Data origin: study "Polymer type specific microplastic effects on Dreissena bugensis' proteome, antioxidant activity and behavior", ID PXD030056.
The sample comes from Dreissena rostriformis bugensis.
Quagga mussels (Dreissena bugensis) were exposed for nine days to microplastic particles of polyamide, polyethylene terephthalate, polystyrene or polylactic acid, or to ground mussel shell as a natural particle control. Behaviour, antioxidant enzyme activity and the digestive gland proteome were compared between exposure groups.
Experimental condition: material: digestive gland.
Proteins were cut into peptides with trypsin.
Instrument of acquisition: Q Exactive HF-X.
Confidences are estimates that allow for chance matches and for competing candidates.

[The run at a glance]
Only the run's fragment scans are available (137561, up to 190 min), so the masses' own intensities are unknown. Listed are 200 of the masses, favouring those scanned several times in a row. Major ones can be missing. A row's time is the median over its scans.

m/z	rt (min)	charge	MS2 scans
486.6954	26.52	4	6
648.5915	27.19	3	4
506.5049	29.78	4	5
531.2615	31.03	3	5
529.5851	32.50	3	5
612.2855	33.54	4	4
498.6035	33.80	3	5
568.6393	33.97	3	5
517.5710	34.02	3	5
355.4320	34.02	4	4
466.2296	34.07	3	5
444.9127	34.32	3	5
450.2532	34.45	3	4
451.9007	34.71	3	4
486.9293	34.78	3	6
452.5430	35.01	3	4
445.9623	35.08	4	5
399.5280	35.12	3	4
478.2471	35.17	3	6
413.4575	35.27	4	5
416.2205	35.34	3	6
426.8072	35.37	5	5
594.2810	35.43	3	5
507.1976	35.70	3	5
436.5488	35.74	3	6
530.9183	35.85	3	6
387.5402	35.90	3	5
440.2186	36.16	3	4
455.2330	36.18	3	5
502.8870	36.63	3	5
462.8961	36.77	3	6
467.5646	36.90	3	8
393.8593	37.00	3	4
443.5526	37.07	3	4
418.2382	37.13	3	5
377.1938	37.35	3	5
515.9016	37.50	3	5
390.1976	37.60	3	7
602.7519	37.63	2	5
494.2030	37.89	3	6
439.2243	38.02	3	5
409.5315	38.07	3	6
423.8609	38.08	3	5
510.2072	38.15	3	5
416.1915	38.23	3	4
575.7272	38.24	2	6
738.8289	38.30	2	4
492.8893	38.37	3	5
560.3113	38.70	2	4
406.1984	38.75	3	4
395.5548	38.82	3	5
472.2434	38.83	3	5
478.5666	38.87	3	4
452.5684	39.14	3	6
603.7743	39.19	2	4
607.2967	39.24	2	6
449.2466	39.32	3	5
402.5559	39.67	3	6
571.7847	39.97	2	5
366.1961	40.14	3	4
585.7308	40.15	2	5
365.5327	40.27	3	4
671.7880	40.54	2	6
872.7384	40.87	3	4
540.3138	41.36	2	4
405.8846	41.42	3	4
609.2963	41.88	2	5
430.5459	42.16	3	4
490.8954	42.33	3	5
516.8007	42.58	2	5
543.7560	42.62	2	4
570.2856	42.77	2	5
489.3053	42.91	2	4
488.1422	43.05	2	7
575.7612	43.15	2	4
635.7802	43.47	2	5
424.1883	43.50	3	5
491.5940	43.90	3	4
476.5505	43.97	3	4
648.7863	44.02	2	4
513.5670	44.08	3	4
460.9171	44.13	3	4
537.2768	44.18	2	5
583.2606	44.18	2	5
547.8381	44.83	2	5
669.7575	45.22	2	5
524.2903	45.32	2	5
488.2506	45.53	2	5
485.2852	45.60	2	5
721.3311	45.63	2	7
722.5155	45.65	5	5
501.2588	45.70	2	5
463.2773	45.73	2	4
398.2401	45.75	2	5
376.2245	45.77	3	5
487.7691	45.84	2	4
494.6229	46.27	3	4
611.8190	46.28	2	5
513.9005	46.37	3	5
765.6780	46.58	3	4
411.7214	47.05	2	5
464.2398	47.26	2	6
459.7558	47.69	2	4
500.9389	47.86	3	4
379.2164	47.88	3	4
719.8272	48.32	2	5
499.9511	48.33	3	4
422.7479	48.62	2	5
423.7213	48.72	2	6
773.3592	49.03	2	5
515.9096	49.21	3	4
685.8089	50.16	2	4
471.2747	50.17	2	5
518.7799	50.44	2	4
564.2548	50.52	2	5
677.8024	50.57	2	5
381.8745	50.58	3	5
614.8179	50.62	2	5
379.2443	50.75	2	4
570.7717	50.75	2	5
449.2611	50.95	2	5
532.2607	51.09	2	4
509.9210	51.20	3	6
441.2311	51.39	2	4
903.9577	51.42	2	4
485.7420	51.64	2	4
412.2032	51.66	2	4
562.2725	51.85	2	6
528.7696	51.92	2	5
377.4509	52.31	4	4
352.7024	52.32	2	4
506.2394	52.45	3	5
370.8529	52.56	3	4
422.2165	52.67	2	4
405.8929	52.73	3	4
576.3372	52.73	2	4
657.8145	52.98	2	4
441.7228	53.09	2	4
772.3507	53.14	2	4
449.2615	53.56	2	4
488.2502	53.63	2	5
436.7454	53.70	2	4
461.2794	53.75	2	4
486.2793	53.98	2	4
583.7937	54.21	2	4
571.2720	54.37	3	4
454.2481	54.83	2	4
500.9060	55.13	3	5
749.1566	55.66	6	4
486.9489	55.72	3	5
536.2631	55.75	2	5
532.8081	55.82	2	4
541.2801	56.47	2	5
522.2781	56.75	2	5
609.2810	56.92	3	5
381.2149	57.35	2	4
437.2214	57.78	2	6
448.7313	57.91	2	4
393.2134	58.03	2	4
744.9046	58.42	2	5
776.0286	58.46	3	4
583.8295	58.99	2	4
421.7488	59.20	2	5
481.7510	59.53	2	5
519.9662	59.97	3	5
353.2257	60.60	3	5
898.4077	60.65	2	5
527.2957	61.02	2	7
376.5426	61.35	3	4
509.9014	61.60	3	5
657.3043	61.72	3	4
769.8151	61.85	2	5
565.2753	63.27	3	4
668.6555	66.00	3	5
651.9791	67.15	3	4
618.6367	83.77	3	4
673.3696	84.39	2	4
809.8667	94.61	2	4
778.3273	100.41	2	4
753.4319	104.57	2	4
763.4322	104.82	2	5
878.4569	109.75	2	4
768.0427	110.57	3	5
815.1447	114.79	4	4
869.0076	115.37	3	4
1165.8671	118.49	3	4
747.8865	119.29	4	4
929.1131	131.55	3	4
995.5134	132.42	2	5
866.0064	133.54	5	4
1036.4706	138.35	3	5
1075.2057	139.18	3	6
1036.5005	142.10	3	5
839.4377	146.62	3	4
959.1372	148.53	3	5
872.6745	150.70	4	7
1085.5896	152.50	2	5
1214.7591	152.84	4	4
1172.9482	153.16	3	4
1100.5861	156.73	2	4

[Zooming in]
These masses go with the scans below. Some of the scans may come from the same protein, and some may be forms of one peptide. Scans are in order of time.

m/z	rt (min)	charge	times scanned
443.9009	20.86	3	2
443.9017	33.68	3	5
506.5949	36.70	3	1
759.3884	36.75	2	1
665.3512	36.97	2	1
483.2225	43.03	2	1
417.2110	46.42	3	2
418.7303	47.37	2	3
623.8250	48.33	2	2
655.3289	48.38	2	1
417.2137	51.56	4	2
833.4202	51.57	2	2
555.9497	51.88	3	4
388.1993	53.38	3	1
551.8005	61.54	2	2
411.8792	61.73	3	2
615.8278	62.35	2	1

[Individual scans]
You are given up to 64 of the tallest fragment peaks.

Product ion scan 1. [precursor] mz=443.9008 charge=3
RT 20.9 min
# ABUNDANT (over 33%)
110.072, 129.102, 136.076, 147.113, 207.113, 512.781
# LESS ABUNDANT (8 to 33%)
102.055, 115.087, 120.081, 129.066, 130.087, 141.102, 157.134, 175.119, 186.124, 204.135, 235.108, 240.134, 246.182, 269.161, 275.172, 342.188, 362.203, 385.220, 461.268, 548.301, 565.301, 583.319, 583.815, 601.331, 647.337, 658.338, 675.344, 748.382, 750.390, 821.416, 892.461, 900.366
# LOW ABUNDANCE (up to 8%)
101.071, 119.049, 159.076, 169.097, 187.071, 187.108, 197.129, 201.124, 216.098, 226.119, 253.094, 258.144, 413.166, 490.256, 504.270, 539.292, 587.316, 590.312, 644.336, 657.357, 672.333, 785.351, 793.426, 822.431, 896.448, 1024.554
Explained peaks: 147.113 (y1); 204.135 (y2); 275.172 (y3); 657.357 (y7); 1024.554 (y10); 512.781 (y10²⁺); 342.188 (y10³⁺); 548.301 (y11²⁺); 583.815 (y12²⁺); 235.108 (b2); 129.102 (y1-H2O); 130.087 (y1-NH3); 186.124 (y2-H2O); 187.108 (y2-NH3); 258.144 (y3-NH3); 504.270 (y10-NH3²⁺); 539.292 (y11-H2O²⁺); 207.113 (a2); 240.134 (AAP internal); 102.055 (Imm-E); 136.076 (Imm-Y)
Hits:
  YAAPNRPVGEAGK | very high

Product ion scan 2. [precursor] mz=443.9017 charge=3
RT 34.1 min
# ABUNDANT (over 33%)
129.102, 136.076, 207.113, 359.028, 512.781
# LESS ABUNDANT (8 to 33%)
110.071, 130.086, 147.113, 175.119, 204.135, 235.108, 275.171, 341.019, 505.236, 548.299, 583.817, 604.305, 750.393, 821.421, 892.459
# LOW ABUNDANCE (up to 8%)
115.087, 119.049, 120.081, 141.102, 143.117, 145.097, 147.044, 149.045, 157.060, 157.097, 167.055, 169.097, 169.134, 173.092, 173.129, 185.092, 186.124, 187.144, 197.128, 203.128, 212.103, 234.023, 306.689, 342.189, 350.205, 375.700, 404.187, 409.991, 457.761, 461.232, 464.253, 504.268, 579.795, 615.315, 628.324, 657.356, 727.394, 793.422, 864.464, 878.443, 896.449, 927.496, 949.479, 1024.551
Same precursor as scan 1, but 13 min later. The peaks in common include scan 1's y2, y3, y7, y10, y10²⁺, y10³⁺, y11²⁺ and y12²⁺.
Explained peaks: 147.113 (y1); 204.135 (y2); 275.171 (y3); 461.232 (y5); 657.356 (y7); 927.496 (y9); 464.253 (y9²⁺); 1024.551 (y10); 512.781 (y10²⁺); 342.189 (y10³⁺); 548.299 (y11²⁺); 583.817 (y12²⁺); 235.108 (b2); 129.102 (y1-H2O); 130.086 (y1-NH3); 186.124 (y2-H2O); 504.268 (y10-NH3²⁺); 207.113 (a2); 141.102 (AP-CO internal); 157.097 (VG internal); 169.097 (AP internal); 169.134 (PV-CO internal); 197.128 (PV internal); 212.103 (PN internal); 136.076 (Imm-Y)
Hits:
  YAAPNRPVGEAGK | very high

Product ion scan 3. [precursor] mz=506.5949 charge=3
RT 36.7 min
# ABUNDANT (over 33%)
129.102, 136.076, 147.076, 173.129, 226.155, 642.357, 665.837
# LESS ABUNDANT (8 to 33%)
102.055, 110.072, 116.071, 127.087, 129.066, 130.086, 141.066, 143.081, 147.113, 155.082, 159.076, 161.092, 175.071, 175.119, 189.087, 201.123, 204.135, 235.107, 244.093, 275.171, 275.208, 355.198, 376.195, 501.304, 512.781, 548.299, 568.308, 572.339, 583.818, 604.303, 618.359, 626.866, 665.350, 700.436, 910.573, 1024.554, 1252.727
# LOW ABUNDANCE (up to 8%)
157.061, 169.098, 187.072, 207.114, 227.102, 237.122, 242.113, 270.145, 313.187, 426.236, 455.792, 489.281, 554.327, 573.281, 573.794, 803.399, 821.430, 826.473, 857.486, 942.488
Against scan 2, this peptide measures about 188.08 Da heavier. Shared peaks include that scan's y1, y2, y3, y10, y10²⁺, y11²⁺ and y12²⁺.
Explained peaks: 147.113 (y1); 204.135 (y2); 275.171 (y3); 1024.554 (y10); 512.781 (y10²⁺); 548.299 (y11²⁺); 583.818 (y12²⁺); 665.350 (y13²⁺); 189.087 (b2); 129.102 (y1-H2O); 130.086 (y1-NH3); 161.092 (a2); 102.055 (Imm-E); 136.076 (Imm-Y)
Hits:
  STYAAPNRPVGEAGK | very high

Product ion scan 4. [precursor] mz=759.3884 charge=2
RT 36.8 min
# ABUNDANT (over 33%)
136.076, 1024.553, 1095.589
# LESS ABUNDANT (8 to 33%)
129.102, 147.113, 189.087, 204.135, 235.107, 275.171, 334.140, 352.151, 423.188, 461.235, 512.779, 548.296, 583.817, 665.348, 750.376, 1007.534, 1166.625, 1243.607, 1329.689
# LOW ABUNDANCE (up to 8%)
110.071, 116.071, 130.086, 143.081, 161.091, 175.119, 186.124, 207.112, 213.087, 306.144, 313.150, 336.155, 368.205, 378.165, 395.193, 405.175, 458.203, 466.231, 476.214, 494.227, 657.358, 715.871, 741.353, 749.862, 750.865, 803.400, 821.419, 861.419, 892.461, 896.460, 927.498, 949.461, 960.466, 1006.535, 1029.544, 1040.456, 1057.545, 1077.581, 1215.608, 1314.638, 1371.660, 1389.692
The same neutral mass as scan 3, in a different charge state and at about the same time. Recurring here: that scan's y1, y2, y3, y10, y10²⁺, y11²⁺, y12²⁺ and y13²⁺.
Explained peaks: 147.113 (y1); 204.135 (y2); 275.171 (y3); 461.235 (y5); 657.358 (y7); 927.498 (y9); 1024.553 (y10); 512.779 (y10²⁺); 1095.589 (y11); 548.296 (y11²⁺); 1166.625 (y12); 583.817 (y12²⁺); 1329.689 (y13); 665.348 (y13²⁺); 715.871 (y14²⁺); 189.087 (b2); 352.151 (b3); 423.188 (b4); 494.227 (b5); 861.419 (b8); 1057.545 (b10); 1243.607 (b12); 1314.638 (b13); 1371.660 (b14); 129.102 (y1-H2O); 130.086 (y1-NH3); 186.124 (y2-H2O); 1006.535 (y10-H2O); 1007.534 (y10-NH3); 1077.581 (y11-H2O); 334.140 (b3-H2O); 405.175 (b4-H2O); 476.214 (b5-H2O); 161.091 (a2); 395.193 (a4); 466.231 (a5); 1029.544 (a10); 1215.608 (a12); 750.376 (prec-H2O²⁺); 143.081 (AA internal); 207.112 (YA-CO internal); 235.107 (YA internal); 306.144 (YAA internal); 336.155 (TYA internal); 368.205 (PNR internal); 136.076 (Imm-Y)
Hits:
  STYAAPNRPVGEAGK | very high

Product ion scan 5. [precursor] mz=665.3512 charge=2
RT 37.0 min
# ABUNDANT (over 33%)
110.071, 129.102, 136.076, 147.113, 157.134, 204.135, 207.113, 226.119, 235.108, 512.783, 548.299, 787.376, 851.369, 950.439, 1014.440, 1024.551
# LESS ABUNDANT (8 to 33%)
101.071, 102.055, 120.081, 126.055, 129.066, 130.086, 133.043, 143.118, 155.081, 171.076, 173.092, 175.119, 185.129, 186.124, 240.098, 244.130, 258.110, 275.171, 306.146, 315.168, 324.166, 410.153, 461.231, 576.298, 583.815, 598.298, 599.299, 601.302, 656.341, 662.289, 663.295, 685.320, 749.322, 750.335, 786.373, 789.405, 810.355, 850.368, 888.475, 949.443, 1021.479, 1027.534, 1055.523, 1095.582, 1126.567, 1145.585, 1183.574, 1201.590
The same neutral mass as scan 2, at another charge, but 3 min later. Recurring here: scan 2's y1, y2, y3, y5, y10, y10²⁺, y11²⁺ and y12²⁺.
Explained peaks: 147.113 (y1); 204.135 (y2); 275.171 (y3); 461.231 (y5); 1024.551 (y10); 512.783 (y10²⁺); 1095.582 (y11); 548.299 (y11²⁺); 583.815 (y12²⁺); 235.108 (b2); 306.146 (b3); 1055.523 (b10); 1126.567 (b11); 1183.574 (b12); 129.102 (y1-H2O); 130.086 (y1-NH3); 186.124 (y2-H2O); 207.113 (a2); 1027.534 (a10); 656.341 (prec-H2O²⁺); 240.098 (GEA-H2O internal); 258.110 (GEA internal); 102.055 (Imm-E); 136.076 (Imm-Y)
Hits:
  YAAPNRPVGEAGK | very high

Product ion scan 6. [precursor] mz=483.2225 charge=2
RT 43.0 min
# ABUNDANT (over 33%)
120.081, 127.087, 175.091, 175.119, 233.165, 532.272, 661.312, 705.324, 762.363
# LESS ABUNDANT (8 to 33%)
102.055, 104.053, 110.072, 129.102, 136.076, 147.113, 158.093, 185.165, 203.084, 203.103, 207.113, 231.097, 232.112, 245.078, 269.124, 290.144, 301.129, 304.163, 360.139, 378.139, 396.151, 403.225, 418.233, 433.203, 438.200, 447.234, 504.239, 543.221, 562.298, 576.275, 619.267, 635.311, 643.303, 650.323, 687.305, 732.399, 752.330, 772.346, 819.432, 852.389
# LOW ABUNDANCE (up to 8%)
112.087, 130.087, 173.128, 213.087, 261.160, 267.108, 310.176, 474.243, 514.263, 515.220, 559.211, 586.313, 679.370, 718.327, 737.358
Explained peaks: 175.119 (y1); 290.144 (y2); 403.225 (y3); 532.272 (y4); 661.312 (y5); 762.363 (y6); 203.084 (b2); 158.093 (y1-NH3); 514.263 (y4-H2O); 643.303 (y5-H2O); 438.200 (y7-H2O²⁺); 175.091 (a2); 360.139 (TEE internal); 102.055 (Imm-E); 104.053 (Imm-M); 112.087 (Imm-R-NH3)
Hits:
  AMTEEIDR at M+1 | very high

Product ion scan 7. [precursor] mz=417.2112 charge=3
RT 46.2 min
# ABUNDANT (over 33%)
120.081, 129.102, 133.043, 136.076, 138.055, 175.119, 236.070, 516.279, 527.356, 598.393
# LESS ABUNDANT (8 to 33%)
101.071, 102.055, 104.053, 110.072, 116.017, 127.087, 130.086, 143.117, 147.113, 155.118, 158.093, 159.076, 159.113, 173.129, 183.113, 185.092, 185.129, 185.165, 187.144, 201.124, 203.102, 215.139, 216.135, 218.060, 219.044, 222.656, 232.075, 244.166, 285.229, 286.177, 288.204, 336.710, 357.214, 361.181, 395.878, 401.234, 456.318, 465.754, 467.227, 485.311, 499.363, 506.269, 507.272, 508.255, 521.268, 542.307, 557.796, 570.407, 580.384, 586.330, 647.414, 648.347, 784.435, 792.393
Explained peaks: 175.119 (y1); 288.204 (y2); 222.656 (y3²⁺); 336.710 (y5²⁺); 401.234 (y6²⁺); 465.754 (y7²⁺); 516.279 (y8²⁺); 158.093 (y1-NH3); 542.307 (y4-NH3); 784.435 (y6-NH3); 507.272 (y8-H2O²⁺); 395.878 (prec-CH4SO³⁺); 102.055 (Imm-E); 104.053 (Imm-M)
Hits:
  AM[+15.9949]TEEIDRLR | very high

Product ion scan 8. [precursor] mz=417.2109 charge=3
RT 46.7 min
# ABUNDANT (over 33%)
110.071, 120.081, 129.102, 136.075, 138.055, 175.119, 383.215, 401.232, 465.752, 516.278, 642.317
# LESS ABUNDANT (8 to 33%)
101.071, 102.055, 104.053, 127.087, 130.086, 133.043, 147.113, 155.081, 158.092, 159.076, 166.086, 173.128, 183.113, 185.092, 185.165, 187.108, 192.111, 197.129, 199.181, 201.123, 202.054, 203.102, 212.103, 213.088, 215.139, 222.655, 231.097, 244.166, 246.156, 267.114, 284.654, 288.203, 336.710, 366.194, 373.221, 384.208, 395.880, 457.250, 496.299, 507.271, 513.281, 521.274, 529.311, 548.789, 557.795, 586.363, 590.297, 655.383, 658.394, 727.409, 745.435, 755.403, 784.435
The same precursor as scan 7. Shared peaks include scan 7's y1, y2, y3²⁺, y5²⁺, y6²⁺, y7²⁺ and y8²⁺.
Explained peaks: 175.119 (y1); 288.203 (y2); 222.655 (y3²⁺); 336.710 (y5²⁺); 401.232 (y6²⁺); 465.752 (y7²⁺); 516.278 (y8²⁺); 158.092 (y1-NH3); 655.383 (y5-NH3); 784.435 (y6-NH3); 507.271 (y8-H2O²⁺); 155.081 (b2-CH4SO); 395.880 (prec-CH4SO³⁺); 102.055 (Imm-E); 104.053 (Imm-M)
Hits:
  AM[+15.9949]TEEIDRLR | very high

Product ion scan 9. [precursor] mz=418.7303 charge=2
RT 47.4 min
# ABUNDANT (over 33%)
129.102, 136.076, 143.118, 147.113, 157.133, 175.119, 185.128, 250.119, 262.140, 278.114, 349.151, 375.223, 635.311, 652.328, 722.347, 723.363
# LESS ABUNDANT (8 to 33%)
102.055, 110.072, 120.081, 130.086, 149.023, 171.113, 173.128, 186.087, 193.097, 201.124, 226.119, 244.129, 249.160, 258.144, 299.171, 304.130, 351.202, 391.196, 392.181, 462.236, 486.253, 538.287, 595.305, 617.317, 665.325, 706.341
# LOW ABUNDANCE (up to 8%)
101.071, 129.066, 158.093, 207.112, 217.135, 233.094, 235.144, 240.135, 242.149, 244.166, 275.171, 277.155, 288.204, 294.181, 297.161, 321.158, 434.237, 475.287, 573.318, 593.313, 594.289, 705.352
Explained peaks: 147.113 (y1); 262.140 (y2); 375.223 (y3); 538.287 (y4); 652.328 (y5); 723.363 (y6); 185.128 (b2); 299.171 (b3); 462.236 (b4); 129.102 (y1-H2O); 130.086 (y1-NH3); 244.129 (y2-H2O); 705.352 (y6-H2O); 706.341 (y6-NH3); 157.133 (a2); 434.237 (a4); 158.093 (AN-CO internal); 186.087 (AN internal); 249.160 (YI-CO internal); 250.119 (NY-CO internal); 277.155 (YI internal); 278.114 (NY internal); 349.151 (ANY internal); 391.196 (NYI internal); 392.181 (YID internal); 136.076 (Imm-Y)
Hits:
  LANYIDK | moderate
  LANYLDK | very low
The sequence fits with Ile and with Leu.

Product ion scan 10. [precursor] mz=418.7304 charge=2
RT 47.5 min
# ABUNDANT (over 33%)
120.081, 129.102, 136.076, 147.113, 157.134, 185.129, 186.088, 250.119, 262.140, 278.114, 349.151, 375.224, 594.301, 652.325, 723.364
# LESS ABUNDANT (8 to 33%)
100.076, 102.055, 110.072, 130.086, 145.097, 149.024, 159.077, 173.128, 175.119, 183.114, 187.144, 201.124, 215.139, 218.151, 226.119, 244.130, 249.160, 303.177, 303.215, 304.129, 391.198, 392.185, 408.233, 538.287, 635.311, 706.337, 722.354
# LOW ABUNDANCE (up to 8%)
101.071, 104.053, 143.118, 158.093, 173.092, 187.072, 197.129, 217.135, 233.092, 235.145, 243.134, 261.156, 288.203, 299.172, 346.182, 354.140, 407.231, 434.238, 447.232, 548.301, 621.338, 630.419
Explained peaks: 147.113 (y1); 262.140 (y2); 375.224 (y3); 538.287 (y4); 652.325 (y5); 723.364 (y6); 185.129 (b2); 299.172 (b3); 129.102 (y1-H2O); 130.086 (y1-NH3); 244.130 (y2-H2O); 706.337 (y6-NH3); 157.134 (a2); 158.093 (AN-CO internal); 186.088 (AN internal); 250.119 (NY-CO internal); 278.114 (NY internal); 349.151 (ANY internal); 391.198 (NYI internal); 392.185 (YID internal); 136.076 (Imm-Y)
Hits:
  LANYIDK | moderate
  LANYLDK | very low
The sequence fits with Ile and with Leu.

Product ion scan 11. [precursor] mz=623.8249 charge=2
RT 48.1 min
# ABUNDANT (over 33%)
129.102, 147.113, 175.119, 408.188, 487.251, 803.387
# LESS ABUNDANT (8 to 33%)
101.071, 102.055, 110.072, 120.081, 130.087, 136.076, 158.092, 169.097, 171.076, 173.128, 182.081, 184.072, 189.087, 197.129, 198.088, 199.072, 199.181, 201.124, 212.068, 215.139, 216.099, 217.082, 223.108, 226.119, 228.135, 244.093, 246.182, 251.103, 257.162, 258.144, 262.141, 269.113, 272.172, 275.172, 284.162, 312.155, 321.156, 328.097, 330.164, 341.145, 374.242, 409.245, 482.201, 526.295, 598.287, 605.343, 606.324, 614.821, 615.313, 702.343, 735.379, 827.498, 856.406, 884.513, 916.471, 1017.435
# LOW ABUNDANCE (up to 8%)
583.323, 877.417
Explained peaks: 147.113 (y1); 275.172 (y2); 374.242 (y3); 827.498 (y8); 884.513 (y9); 216.099 (b2); 129.102 (y1-H2O); 130.087 (y1-NH3); 257.162 (y2-H2O); 258.144 (y2-NH3); 198.088 (b2-H2O); 199.072 (b2-NH3); 101.071 (a1); 614.821 (prec-H2O²⁺); 615.313 (prec-NH3²⁺)
Hits:
  QSM[+15.9949]GPGSVIVQK | very high

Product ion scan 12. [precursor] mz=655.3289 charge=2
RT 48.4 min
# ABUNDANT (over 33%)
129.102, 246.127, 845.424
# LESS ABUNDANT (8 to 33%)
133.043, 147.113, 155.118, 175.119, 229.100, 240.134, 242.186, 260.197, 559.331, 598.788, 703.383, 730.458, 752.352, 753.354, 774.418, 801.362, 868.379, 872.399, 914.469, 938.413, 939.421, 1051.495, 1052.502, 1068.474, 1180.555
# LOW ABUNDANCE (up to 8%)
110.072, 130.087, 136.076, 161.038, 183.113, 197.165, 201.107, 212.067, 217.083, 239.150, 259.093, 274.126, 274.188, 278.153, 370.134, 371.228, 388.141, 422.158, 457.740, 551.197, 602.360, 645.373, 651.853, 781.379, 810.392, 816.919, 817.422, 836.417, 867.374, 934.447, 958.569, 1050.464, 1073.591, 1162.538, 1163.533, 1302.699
Explained peaks: 147.113 (y1); 260.197 (y2); 810.392 (y6); 1068.474 (y8); 242.186 (b2); 371.228 (b3); 1050.464 (b8); 129.102 (y1-H2O); 130.087 (y1-NH3); 136.076 (Imm-Y)
Hits:
  VK[+14.0157]EEYEEELK | low

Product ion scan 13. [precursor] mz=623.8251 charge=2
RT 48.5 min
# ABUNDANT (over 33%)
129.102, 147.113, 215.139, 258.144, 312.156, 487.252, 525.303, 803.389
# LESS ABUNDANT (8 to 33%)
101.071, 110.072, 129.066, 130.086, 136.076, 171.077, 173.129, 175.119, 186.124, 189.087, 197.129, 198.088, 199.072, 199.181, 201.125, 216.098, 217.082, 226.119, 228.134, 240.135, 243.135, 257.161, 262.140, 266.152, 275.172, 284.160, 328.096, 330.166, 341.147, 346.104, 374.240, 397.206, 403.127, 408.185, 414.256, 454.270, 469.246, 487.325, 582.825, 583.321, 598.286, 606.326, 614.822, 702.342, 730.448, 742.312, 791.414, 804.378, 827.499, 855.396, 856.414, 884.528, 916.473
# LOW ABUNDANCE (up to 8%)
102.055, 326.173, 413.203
Same precursor as scan 11 and at about the same time. Recurring here: that scan's b2, y1, y2, y3, y8 and y9.
Explained peaks: 147.113 (y1); 275.172 (y2); 374.240 (y3); 487.325 (y4); 730.448 (y7); 827.499 (y8); 414.256 (y8²⁺); 884.528 (y9); 216.098 (b2); 129.102 (y1-H2O); 130.086 (y1-NH3); 257.161 (y2-H2O); 258.144 (y2-NH3); 198.088 (b2-H2O); 199.072 (b2-NH3); 346.104 (b3-NH3); 403.127 (b4-NH3); 101.071 (a1); 614.822 (prec-H2O²⁺); 454.270 (PGSVI internal)
Hits:
  QSM[+15.9949]GPGSVIVQK | very high

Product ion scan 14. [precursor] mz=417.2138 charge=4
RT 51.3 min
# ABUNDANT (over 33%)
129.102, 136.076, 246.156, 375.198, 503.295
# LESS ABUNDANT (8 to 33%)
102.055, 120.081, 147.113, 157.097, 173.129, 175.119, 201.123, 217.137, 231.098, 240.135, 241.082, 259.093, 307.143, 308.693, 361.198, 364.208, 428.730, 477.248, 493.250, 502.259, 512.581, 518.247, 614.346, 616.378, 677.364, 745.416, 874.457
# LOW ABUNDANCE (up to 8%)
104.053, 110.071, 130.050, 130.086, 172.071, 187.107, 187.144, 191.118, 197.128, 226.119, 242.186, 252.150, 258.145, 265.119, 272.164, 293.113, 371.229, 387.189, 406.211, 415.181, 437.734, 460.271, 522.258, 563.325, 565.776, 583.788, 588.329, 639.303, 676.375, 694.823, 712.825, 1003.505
Explained peaks: 175.119 (y1); 246.156 (y2); 375.198 (y3); 503.295 (y4); 252.150 (y4²⁺); 616.378 (y5); 308.693 (y5²⁺); 745.416 (y6); 874.457 (y7); 437.734 (y7²⁺); 1003.505 (y8); 502.259 (y8²⁺); 583.788 (y9²⁺); 712.825 (y11²⁺); 242.186 (b2); 371.229 (b3); 364.208 (y6-H2O²⁺); 428.730 (y7-H2O²⁺); 493.250 (y8-H2O²⁺); 639.303 (y10-H2O²⁺); 231.098 (EE-CO internal); 240.135 (KE-H2O internal); 241.082 (EE-H2O internal); 258.145 (KE internal); 259.093 (EE internal); 265.119 (EY-CO internal); 293.113 (EY internal); 102.055 (Imm-E); 136.076 (Imm-Y)
Hits:
  VK[+14.0157]EEYEEELKEAR | moderate
  VKE[+14.0157]EYEEELKEAR | very low
The doubt is over which residue is modified.

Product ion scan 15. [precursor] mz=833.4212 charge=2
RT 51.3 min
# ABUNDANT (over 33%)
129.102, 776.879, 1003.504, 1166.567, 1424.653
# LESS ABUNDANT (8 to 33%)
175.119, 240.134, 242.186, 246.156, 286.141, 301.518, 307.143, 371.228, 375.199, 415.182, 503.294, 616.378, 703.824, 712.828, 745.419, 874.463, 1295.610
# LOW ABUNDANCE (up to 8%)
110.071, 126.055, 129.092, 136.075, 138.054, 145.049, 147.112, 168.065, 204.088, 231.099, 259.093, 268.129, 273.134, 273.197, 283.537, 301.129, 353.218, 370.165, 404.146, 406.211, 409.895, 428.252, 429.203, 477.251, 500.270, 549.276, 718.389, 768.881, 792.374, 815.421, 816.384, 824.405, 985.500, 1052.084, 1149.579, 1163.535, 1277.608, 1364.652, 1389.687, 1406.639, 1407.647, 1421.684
Explained peaks: 175.119 (y1); 246.156 (y2); 375.199 (y3); 503.294 (y4); 616.378 (y5); 745.419 (y6); 874.463 (y7); 1003.504 (y8); 1166.567 (y9); 1295.610 (y10); 1424.653 (y11); 712.828 (y11²⁺); 242.186 (b2); 371.228 (b3); 500.270 (b4); 792.374 (b6); 1163.535 (b9); 985.500 (y8-H2O); 1277.608 (y10-H2O); 1406.639 (y11-H2O); 703.824 (y11-H2O²⁺); 353.218 (b3-H2O); 231.099 (EE-CO internal); 259.093 (EE internal); 136.075 (Imm-Y); 1407.647 (y11-H2O iso1)
Hits:
  VK[+14.0157]EEYEEELKEAR | moderate

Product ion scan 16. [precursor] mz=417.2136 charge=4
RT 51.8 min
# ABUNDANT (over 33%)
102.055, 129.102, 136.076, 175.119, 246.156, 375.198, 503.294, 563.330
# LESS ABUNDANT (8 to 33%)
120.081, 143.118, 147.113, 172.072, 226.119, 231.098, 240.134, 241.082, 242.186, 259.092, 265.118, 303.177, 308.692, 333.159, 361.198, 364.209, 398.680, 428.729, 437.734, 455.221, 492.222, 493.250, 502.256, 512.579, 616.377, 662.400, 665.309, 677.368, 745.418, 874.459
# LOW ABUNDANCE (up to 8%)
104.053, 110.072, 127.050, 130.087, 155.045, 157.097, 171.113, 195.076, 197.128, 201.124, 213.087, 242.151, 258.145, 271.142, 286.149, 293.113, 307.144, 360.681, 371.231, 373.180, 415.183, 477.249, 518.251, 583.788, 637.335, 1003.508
Explained peaks: 175.119 (y1); 246.156 (y2); 375.198 (y3); 503.294 (y4); 616.377 (y5); 308.692 (y5²⁺); 745.418 (y6); 874.459 (y7); 437.734 (y7²⁺); 1003.508 (y8); 502.256 (y8²⁺); 583.788 (y9²⁺); 242.186 (b2); 371.231 (b3); 364.209 (y6-H2O²⁺); 428.729 (y7-H2O²⁺); 493.250 (y8-H2O²⁺); 102.055 (Imm-E); 136.076 (Imm-Y)
Hits:
  VK[+14.0157]EEYEEELKEAR | low
  VKE[+14.0157]EYEEELKEAR | very low
  VKEE[+14.0157]YEEELKEAR | very low
The doubt is over which residue is modified.

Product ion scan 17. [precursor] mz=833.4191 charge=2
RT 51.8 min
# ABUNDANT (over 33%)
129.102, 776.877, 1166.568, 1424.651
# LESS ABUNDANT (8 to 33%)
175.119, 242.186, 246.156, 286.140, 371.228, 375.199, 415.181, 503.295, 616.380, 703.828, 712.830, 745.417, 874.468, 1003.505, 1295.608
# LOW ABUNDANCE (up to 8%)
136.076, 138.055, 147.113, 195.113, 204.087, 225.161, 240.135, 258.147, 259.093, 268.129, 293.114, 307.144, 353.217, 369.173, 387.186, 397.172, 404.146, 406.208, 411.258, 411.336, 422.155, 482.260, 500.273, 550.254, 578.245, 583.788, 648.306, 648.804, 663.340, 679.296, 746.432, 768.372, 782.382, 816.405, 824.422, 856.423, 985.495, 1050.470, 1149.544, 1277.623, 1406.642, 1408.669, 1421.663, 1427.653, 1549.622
Explained peaks: 175.119 (y1); 246.156 (y2); 375.199 (y3); 503.295 (y4); 616.380 (y5); 745.417 (y6); 874.468 (y7); 1003.505 (y8); 1166.568 (y9); 583.788 (y9²⁺); 1295.608 (y10); 648.306 (y10²⁺); 1424.651 (y11); 712.830 (y11²⁺); 242.186 (b2); 371.228 (b3); 500.273 (b4); 663.340 (b5); 1050.470 (b8); 985.495 (y8-H2O); 1149.544 (y9-NH3); 1406.642 (y11-H2O); 703.828 (y11-H2O²⁺); 225.161 (b2-NH3); 353.217 (b3-H2O); 482.260 (b4-H2O); 824.422 (prec-H2O²⁺); 240.135 (KE-H2O internal); 258.147 (KE internal); 259.093 (EE internal); 293.114 (EY internal); 404.146 (EEY-H2O internal); 422.155 (EEY internal); 136.076 (Imm-Y); 648.804 (y10²⁺ iso1)
Hits:
  VK[+14.0157]EEYEEELKEAR | moderate

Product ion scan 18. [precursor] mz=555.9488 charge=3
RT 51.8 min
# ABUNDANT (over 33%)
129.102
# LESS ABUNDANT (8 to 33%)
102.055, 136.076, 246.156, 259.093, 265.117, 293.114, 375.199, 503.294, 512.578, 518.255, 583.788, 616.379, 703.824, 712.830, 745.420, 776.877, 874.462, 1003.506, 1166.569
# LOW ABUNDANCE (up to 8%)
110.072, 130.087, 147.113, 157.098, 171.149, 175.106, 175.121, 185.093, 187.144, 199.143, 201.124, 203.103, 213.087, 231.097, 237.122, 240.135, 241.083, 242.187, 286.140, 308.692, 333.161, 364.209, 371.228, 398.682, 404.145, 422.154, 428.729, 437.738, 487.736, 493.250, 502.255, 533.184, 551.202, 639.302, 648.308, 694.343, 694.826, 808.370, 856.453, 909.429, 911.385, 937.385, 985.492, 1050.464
Explained peaks: 175.121 (y1); 246.156 (y2); 375.199 (y3); 503.294 (y4); 616.379 (y5); 308.692 (y5²⁺); 745.420 (y6); 874.462 (y7); 437.738 (y7²⁺); 1003.506 (y8); 502.255 (y8²⁺); 1166.569 (y9); 583.788 (y9²⁺); 648.308 (y10²⁺); 712.830 (y11²⁺); 242.187 (b2); 371.228 (b3); 1050.464 (b8); 364.209 (y6-H2O²⁺); 856.453 (y7-H2O); 428.729 (y7-H2O²⁺); 985.492 (y8-H2O); 493.250 (y8-H2O²⁺); 639.302 (y10-H2O²⁺); 703.824 (y11-H2O²⁺); 231.097 (EE-CO internal); 241.083 (EE-H2O internal); 259.093 (EE internal); 265.117 (EY-CO internal); 293.114 (EY internal); 404.145 (EEY-H2O internal); 422.154 (EEY internal); 551.202 (EEYE internal); 102.055 (Imm-E); 136.076 (Imm-Y)
Hits:
  VK[+14.0157]EEYEEELKEAR | moderate

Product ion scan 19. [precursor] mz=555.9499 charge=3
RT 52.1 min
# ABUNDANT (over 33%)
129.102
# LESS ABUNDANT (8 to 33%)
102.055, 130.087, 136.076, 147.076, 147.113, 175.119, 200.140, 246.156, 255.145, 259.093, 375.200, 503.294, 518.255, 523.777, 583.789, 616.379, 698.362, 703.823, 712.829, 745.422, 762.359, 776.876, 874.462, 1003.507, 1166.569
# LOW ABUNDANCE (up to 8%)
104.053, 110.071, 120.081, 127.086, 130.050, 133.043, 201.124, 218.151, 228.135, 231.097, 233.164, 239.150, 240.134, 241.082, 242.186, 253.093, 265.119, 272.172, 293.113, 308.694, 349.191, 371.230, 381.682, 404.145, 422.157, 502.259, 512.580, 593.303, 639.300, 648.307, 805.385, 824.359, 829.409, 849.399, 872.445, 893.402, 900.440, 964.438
Explained peaks: 175.119 (y1); 246.156 (y2); 375.200 (y3); 503.294 (y4); 616.379 (y5); 308.694 (y5²⁺); 745.422 (y6); 874.462 (y7); 1003.507 (y8); 502.259 (y8²⁺); 1166.569 (y9); 583.789 (y9²⁺); 648.307 (y10²⁺); 712.829 (y11²⁺); 242.186 (b2); 371.230 (b3); 639.300 (y10-H2O²⁺); 703.823 (y11-H2O²⁺); 404.145 (EEY-H2O internal); 422.157 (EEY internal); 102.055 (Imm-E); 136.076 (Imm-Y)
Hits:
  VK[+14.0157]EEYEEELKEAR | moderate

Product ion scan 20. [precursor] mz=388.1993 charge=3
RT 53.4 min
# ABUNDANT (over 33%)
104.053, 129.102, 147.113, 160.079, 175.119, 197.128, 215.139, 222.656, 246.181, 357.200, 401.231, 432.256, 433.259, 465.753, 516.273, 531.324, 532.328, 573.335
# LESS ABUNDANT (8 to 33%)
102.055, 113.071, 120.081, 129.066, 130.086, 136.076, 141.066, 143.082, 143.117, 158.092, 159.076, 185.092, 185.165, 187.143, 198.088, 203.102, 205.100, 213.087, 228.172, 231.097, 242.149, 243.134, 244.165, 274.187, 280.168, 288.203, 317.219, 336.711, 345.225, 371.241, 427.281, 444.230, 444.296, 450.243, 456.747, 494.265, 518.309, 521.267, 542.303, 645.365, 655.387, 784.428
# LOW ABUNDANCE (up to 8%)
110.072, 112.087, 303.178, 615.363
Compared with scan 8, this peptide measures about 87.03 Da lighter. Recurring here: scan 8's y1, y2, y3²⁺, y5²⁺, y6²⁺, y7²⁺ and y8²⁺.
Explained peaks: 175.119 (y1); 288.203 (y2); 222.656 (y3²⁺); 280.168 (y4²⁺); 336.711 (y5²⁺); 401.231 (y6²⁺); 465.753 (y7²⁺); 516.273 (y8²⁺); 158.092 (y1-NH3); 427.281 (y3-NH3); 542.303 (y4-NH3); 655.387 (y5-NH3); 784.428 (y6-NH3); 456.747 (y7-H2O²⁺); 205.100 (a2); 102.055 (Imm-E); 104.053 (Imm-M); 112.087 (Imm-R-NH3)
Hits:
  MTEEIDRLR | very high

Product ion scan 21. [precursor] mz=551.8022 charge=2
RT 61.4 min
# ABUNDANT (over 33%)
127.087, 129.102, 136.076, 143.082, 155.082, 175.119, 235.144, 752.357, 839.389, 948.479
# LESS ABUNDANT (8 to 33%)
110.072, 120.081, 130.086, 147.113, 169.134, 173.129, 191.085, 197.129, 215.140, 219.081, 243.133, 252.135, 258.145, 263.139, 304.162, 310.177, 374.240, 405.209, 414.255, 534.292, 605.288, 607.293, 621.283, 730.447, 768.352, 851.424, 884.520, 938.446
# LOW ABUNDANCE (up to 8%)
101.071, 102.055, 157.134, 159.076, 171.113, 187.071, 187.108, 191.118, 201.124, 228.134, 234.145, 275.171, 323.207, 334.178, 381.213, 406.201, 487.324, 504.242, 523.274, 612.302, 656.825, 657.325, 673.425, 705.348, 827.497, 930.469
Relative to scan 11, this peptide measures about 144.05 Da lighter. Recurring here: scan 11's y1, y2, y3, y8 and y9.
Explained peaks: 147.113 (y1); 275.171 (y2); 374.240 (y3); 487.324 (y4); 673.425 (y6); 730.447 (y7); 827.497 (y8); 414.255 (y8²⁺); 884.520 (y9); 219.081 (b2); 129.102 (y1-H2O); 130.086 (y1-NH3); 258.145 (y2-NH3); 191.085 (a2); 101.071 (Imm-Q)
Hits:
  SMGPGSVIVQK | high

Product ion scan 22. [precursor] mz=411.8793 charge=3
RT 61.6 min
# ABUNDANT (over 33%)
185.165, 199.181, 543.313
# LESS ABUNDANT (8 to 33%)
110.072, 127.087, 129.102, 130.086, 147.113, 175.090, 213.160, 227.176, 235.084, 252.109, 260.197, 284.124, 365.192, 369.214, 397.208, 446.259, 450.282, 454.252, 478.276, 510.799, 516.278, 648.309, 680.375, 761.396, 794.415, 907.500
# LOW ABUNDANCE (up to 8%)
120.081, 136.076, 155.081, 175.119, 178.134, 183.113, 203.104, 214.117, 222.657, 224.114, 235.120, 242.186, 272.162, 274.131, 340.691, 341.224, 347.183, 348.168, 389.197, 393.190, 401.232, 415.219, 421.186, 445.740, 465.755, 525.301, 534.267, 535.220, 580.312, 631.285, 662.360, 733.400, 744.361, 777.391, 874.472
Relative to scan 8, this peptide measures about 15.99 Da lighter. The peaks in common include scan 8's y1, y3²⁺, y6²⁺, y7²⁺ and y8²⁺.
Explained peaks: 175.119 (y1); 222.657 (y3²⁺); 401.232 (y6²⁺); 465.755 (y7²⁺); 516.278 (y8²⁺); 175.090 (a2)
Hits:
  AMTEEIDRLR | high

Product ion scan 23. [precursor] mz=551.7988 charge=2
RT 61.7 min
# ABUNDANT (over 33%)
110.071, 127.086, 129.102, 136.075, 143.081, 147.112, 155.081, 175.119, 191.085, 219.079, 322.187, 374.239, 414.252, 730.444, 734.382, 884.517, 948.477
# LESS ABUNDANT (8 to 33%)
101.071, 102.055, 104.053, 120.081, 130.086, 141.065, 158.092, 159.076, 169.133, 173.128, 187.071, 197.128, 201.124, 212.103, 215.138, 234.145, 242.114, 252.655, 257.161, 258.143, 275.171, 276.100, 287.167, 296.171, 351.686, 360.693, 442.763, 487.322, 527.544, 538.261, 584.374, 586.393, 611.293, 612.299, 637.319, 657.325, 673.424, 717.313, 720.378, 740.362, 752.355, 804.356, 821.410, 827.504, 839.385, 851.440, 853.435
The same precursor as scan 21 and at about the same time. Recurring here: scan 21's y2, y3, y4, y6, y7, y8, y8²⁺ and y9.
Explained peaks: 147.112 (y1); 275.171 (y2); 374.239 (y3); 487.322 (y4); 586.393 (y5); 673.424 (y6); 730.444 (y7); 827.504 (y8); 414.252 (y8²⁺); 884.517 (y9); 442.763 (y9²⁺); 219.079 (b2); 276.100 (b3); 129.102 (y1-H2O); 130.086 (y1-NH3); 257.161 (y2-H2O); 258.143 (y2-NH3); 191.085 (a2); 212.103 (GPG internal); 242.114 (PGS internal); 101.071 (Imm-Q); 104.053 (Imm-M)
Hits:
  SMGPGSVIVQK | very high

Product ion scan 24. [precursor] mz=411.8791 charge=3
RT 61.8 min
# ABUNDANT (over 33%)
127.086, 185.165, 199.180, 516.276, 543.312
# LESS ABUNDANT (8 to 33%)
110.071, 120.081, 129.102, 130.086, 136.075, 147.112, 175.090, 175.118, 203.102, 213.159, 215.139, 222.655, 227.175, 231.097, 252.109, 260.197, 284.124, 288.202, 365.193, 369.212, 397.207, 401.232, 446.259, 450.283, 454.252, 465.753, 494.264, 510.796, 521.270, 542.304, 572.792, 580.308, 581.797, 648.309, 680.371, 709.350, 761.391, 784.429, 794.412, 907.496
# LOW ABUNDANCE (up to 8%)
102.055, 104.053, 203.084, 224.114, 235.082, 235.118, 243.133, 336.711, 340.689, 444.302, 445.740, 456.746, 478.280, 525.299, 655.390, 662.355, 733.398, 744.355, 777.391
Same precursor as scan 22 and at about the same time. Recurring here: that scan's y1, y3²⁺, y6²⁺, y7²⁺ and y8²⁺.
Explained peaks: 175.118 (y1); 288.202 (y2); 444.302 (y3); 222.655 (y3²⁺); 336.711 (y5²⁺); 401.232 (y6²⁺); 465.753 (y7²⁺); 516.276 (y8²⁺); 581.797 (y9²⁺); 203.084 (b2); 542.304 (y4-NH3); 655.390 (y5-NH3); 784.429 (y6-NH3); 456.746 (y7-H2O²⁺); 572.792 (y9-H2O²⁺); 175.090 (a2); 102.055 (Imm-E); 104.053 (Imm-M)
Hits:
  AMTEEIDRLR | very high

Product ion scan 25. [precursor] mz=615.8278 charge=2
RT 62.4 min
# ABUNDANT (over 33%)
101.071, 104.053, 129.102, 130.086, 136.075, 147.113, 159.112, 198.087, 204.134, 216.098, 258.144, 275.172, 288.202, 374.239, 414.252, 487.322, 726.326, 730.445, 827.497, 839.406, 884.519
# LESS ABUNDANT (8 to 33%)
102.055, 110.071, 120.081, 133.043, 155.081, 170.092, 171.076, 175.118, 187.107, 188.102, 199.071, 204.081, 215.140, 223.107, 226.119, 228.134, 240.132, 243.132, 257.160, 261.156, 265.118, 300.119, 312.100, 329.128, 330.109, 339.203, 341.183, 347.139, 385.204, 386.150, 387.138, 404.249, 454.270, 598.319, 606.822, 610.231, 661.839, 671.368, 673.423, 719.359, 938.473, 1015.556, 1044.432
Against scan 11, the neutral mass is about 15.99 Da lighter. The peaks in common include that scan's b2, y1, y2, y3, y8 and y9.
Explained peaks: 147.113 (y1); 275.172 (y2); 374.239 (y3); 487.322 (y4); 673.423 (y6); 730.445 (y7); 827.497 (y8); 414.252 (y8²⁺); 884.519 (y9); 1015.556 (y10); 216.098 (b2); 347.139 (b3); 129.102 (y1-H2O); 130.086 (y1-NH3); 257.160 (y2-H2O); 258.144 (y2-NH3); 198.087 (b2-H2O); 199.071 (b2-NH3); 329.128 (b3-H2O); 330.109 (b3-NH3); 386.150 (b4-H2O); 726.326 (b8-H2O); 839.406 (b9-H2O); 938.473 (b10-H2O); 101.071 (a1); 188.102 (a2); 606.822 (prec-H2O²⁺); 155.081 (GP internal); 159.112 (SV-CO internal); 187.107 (SV internal); 228.134 (VQ internal); 341.183 (PGSV internal); 104.053 (Imm-M)
Hits:
  QSMGPGSVIVQK | very high

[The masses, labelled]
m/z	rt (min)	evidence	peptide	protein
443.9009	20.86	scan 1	YAAPNRPVGEAGK	IF rod domain-containing protein (A0A9D4FB47)
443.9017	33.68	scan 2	YAAPNRPVGEAGK	IF rod domain-containing protein (A0A9D4FB47)
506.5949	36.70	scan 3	STYAAPNRPVGEAGK	IF rod domain-containing protein (A0A9D4FB47)
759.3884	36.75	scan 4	STYAAPNRPVGEAGK	IF rod domain-containing protein (A0A9D4FB47)
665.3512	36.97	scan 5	YAAPNRPVGEAGK	IF rod domain-containing protein (A0A9D4FB47)
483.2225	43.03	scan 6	AMTEEIDR at M+1	IF rod domain-containing protein (A0A9D4FB47)
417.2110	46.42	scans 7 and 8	AM[+15.9949]TEEIDRLR	IF rod domain-containing protein (A0A9D4FB47)
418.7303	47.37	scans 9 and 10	LANYIDK (I or L uncertain)	IF rod domain-containing protein (A0A9D4FB47)
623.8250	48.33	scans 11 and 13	QSM[+15.9949]GPGSVIVQK	IF rod domain-containing protein (A0A9D4FB47)
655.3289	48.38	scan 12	VK[+14.0157]EEYEEELK (uncertain)	IF rod domain-containing protein (A0A9D4FB47), if the peptide is right
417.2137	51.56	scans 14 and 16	VK[+14.0157]EEYEEELKEAR (site uncertain)	IF rod domain-containing protein (A0A9D4FB47)
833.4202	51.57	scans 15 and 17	VK[+14.0157]EEYEEELKEAR (uncertain)	IF rod domain-containing protein (A0A9D4FB47), if the peptide is right
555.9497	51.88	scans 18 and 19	VK[+14.0157]EEYEEELKEAR (uncertain)	IF rod domain-containing protein (A0A9D4FB47), if the peptide is right
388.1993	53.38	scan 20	MTEEIDRLR	IF rod domain-containing protein (A0A9D4FB47)
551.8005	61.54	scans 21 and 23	SMGPGSVIVQK	IF rod domain-containing protein (A0A9D4FB47)
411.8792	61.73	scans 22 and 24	AMTEEIDRLR	IF rod domain-containing protein (A0A9D4FB47)
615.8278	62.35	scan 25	QSMGPGSVIVQK	IF rod domain-containing protein (A0A9D4FB47)

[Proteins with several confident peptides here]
- Scans 1, 2, 3, 4, 5, 6, 7, 8, 9, 10, 11, 13, 14, 16, 20, 21, 22, 23, 24 and 25: 9 peptides of IF rod domain-containing protein (DPMN_148572, A0A9D4FB47, Dreissena polymorpha). These scans cover residues 14-25, 51-65, 92-98, 108-117 and 127-139 of its 169 residues. Scans 12, 15, 17, 18 and 19 may belong here too.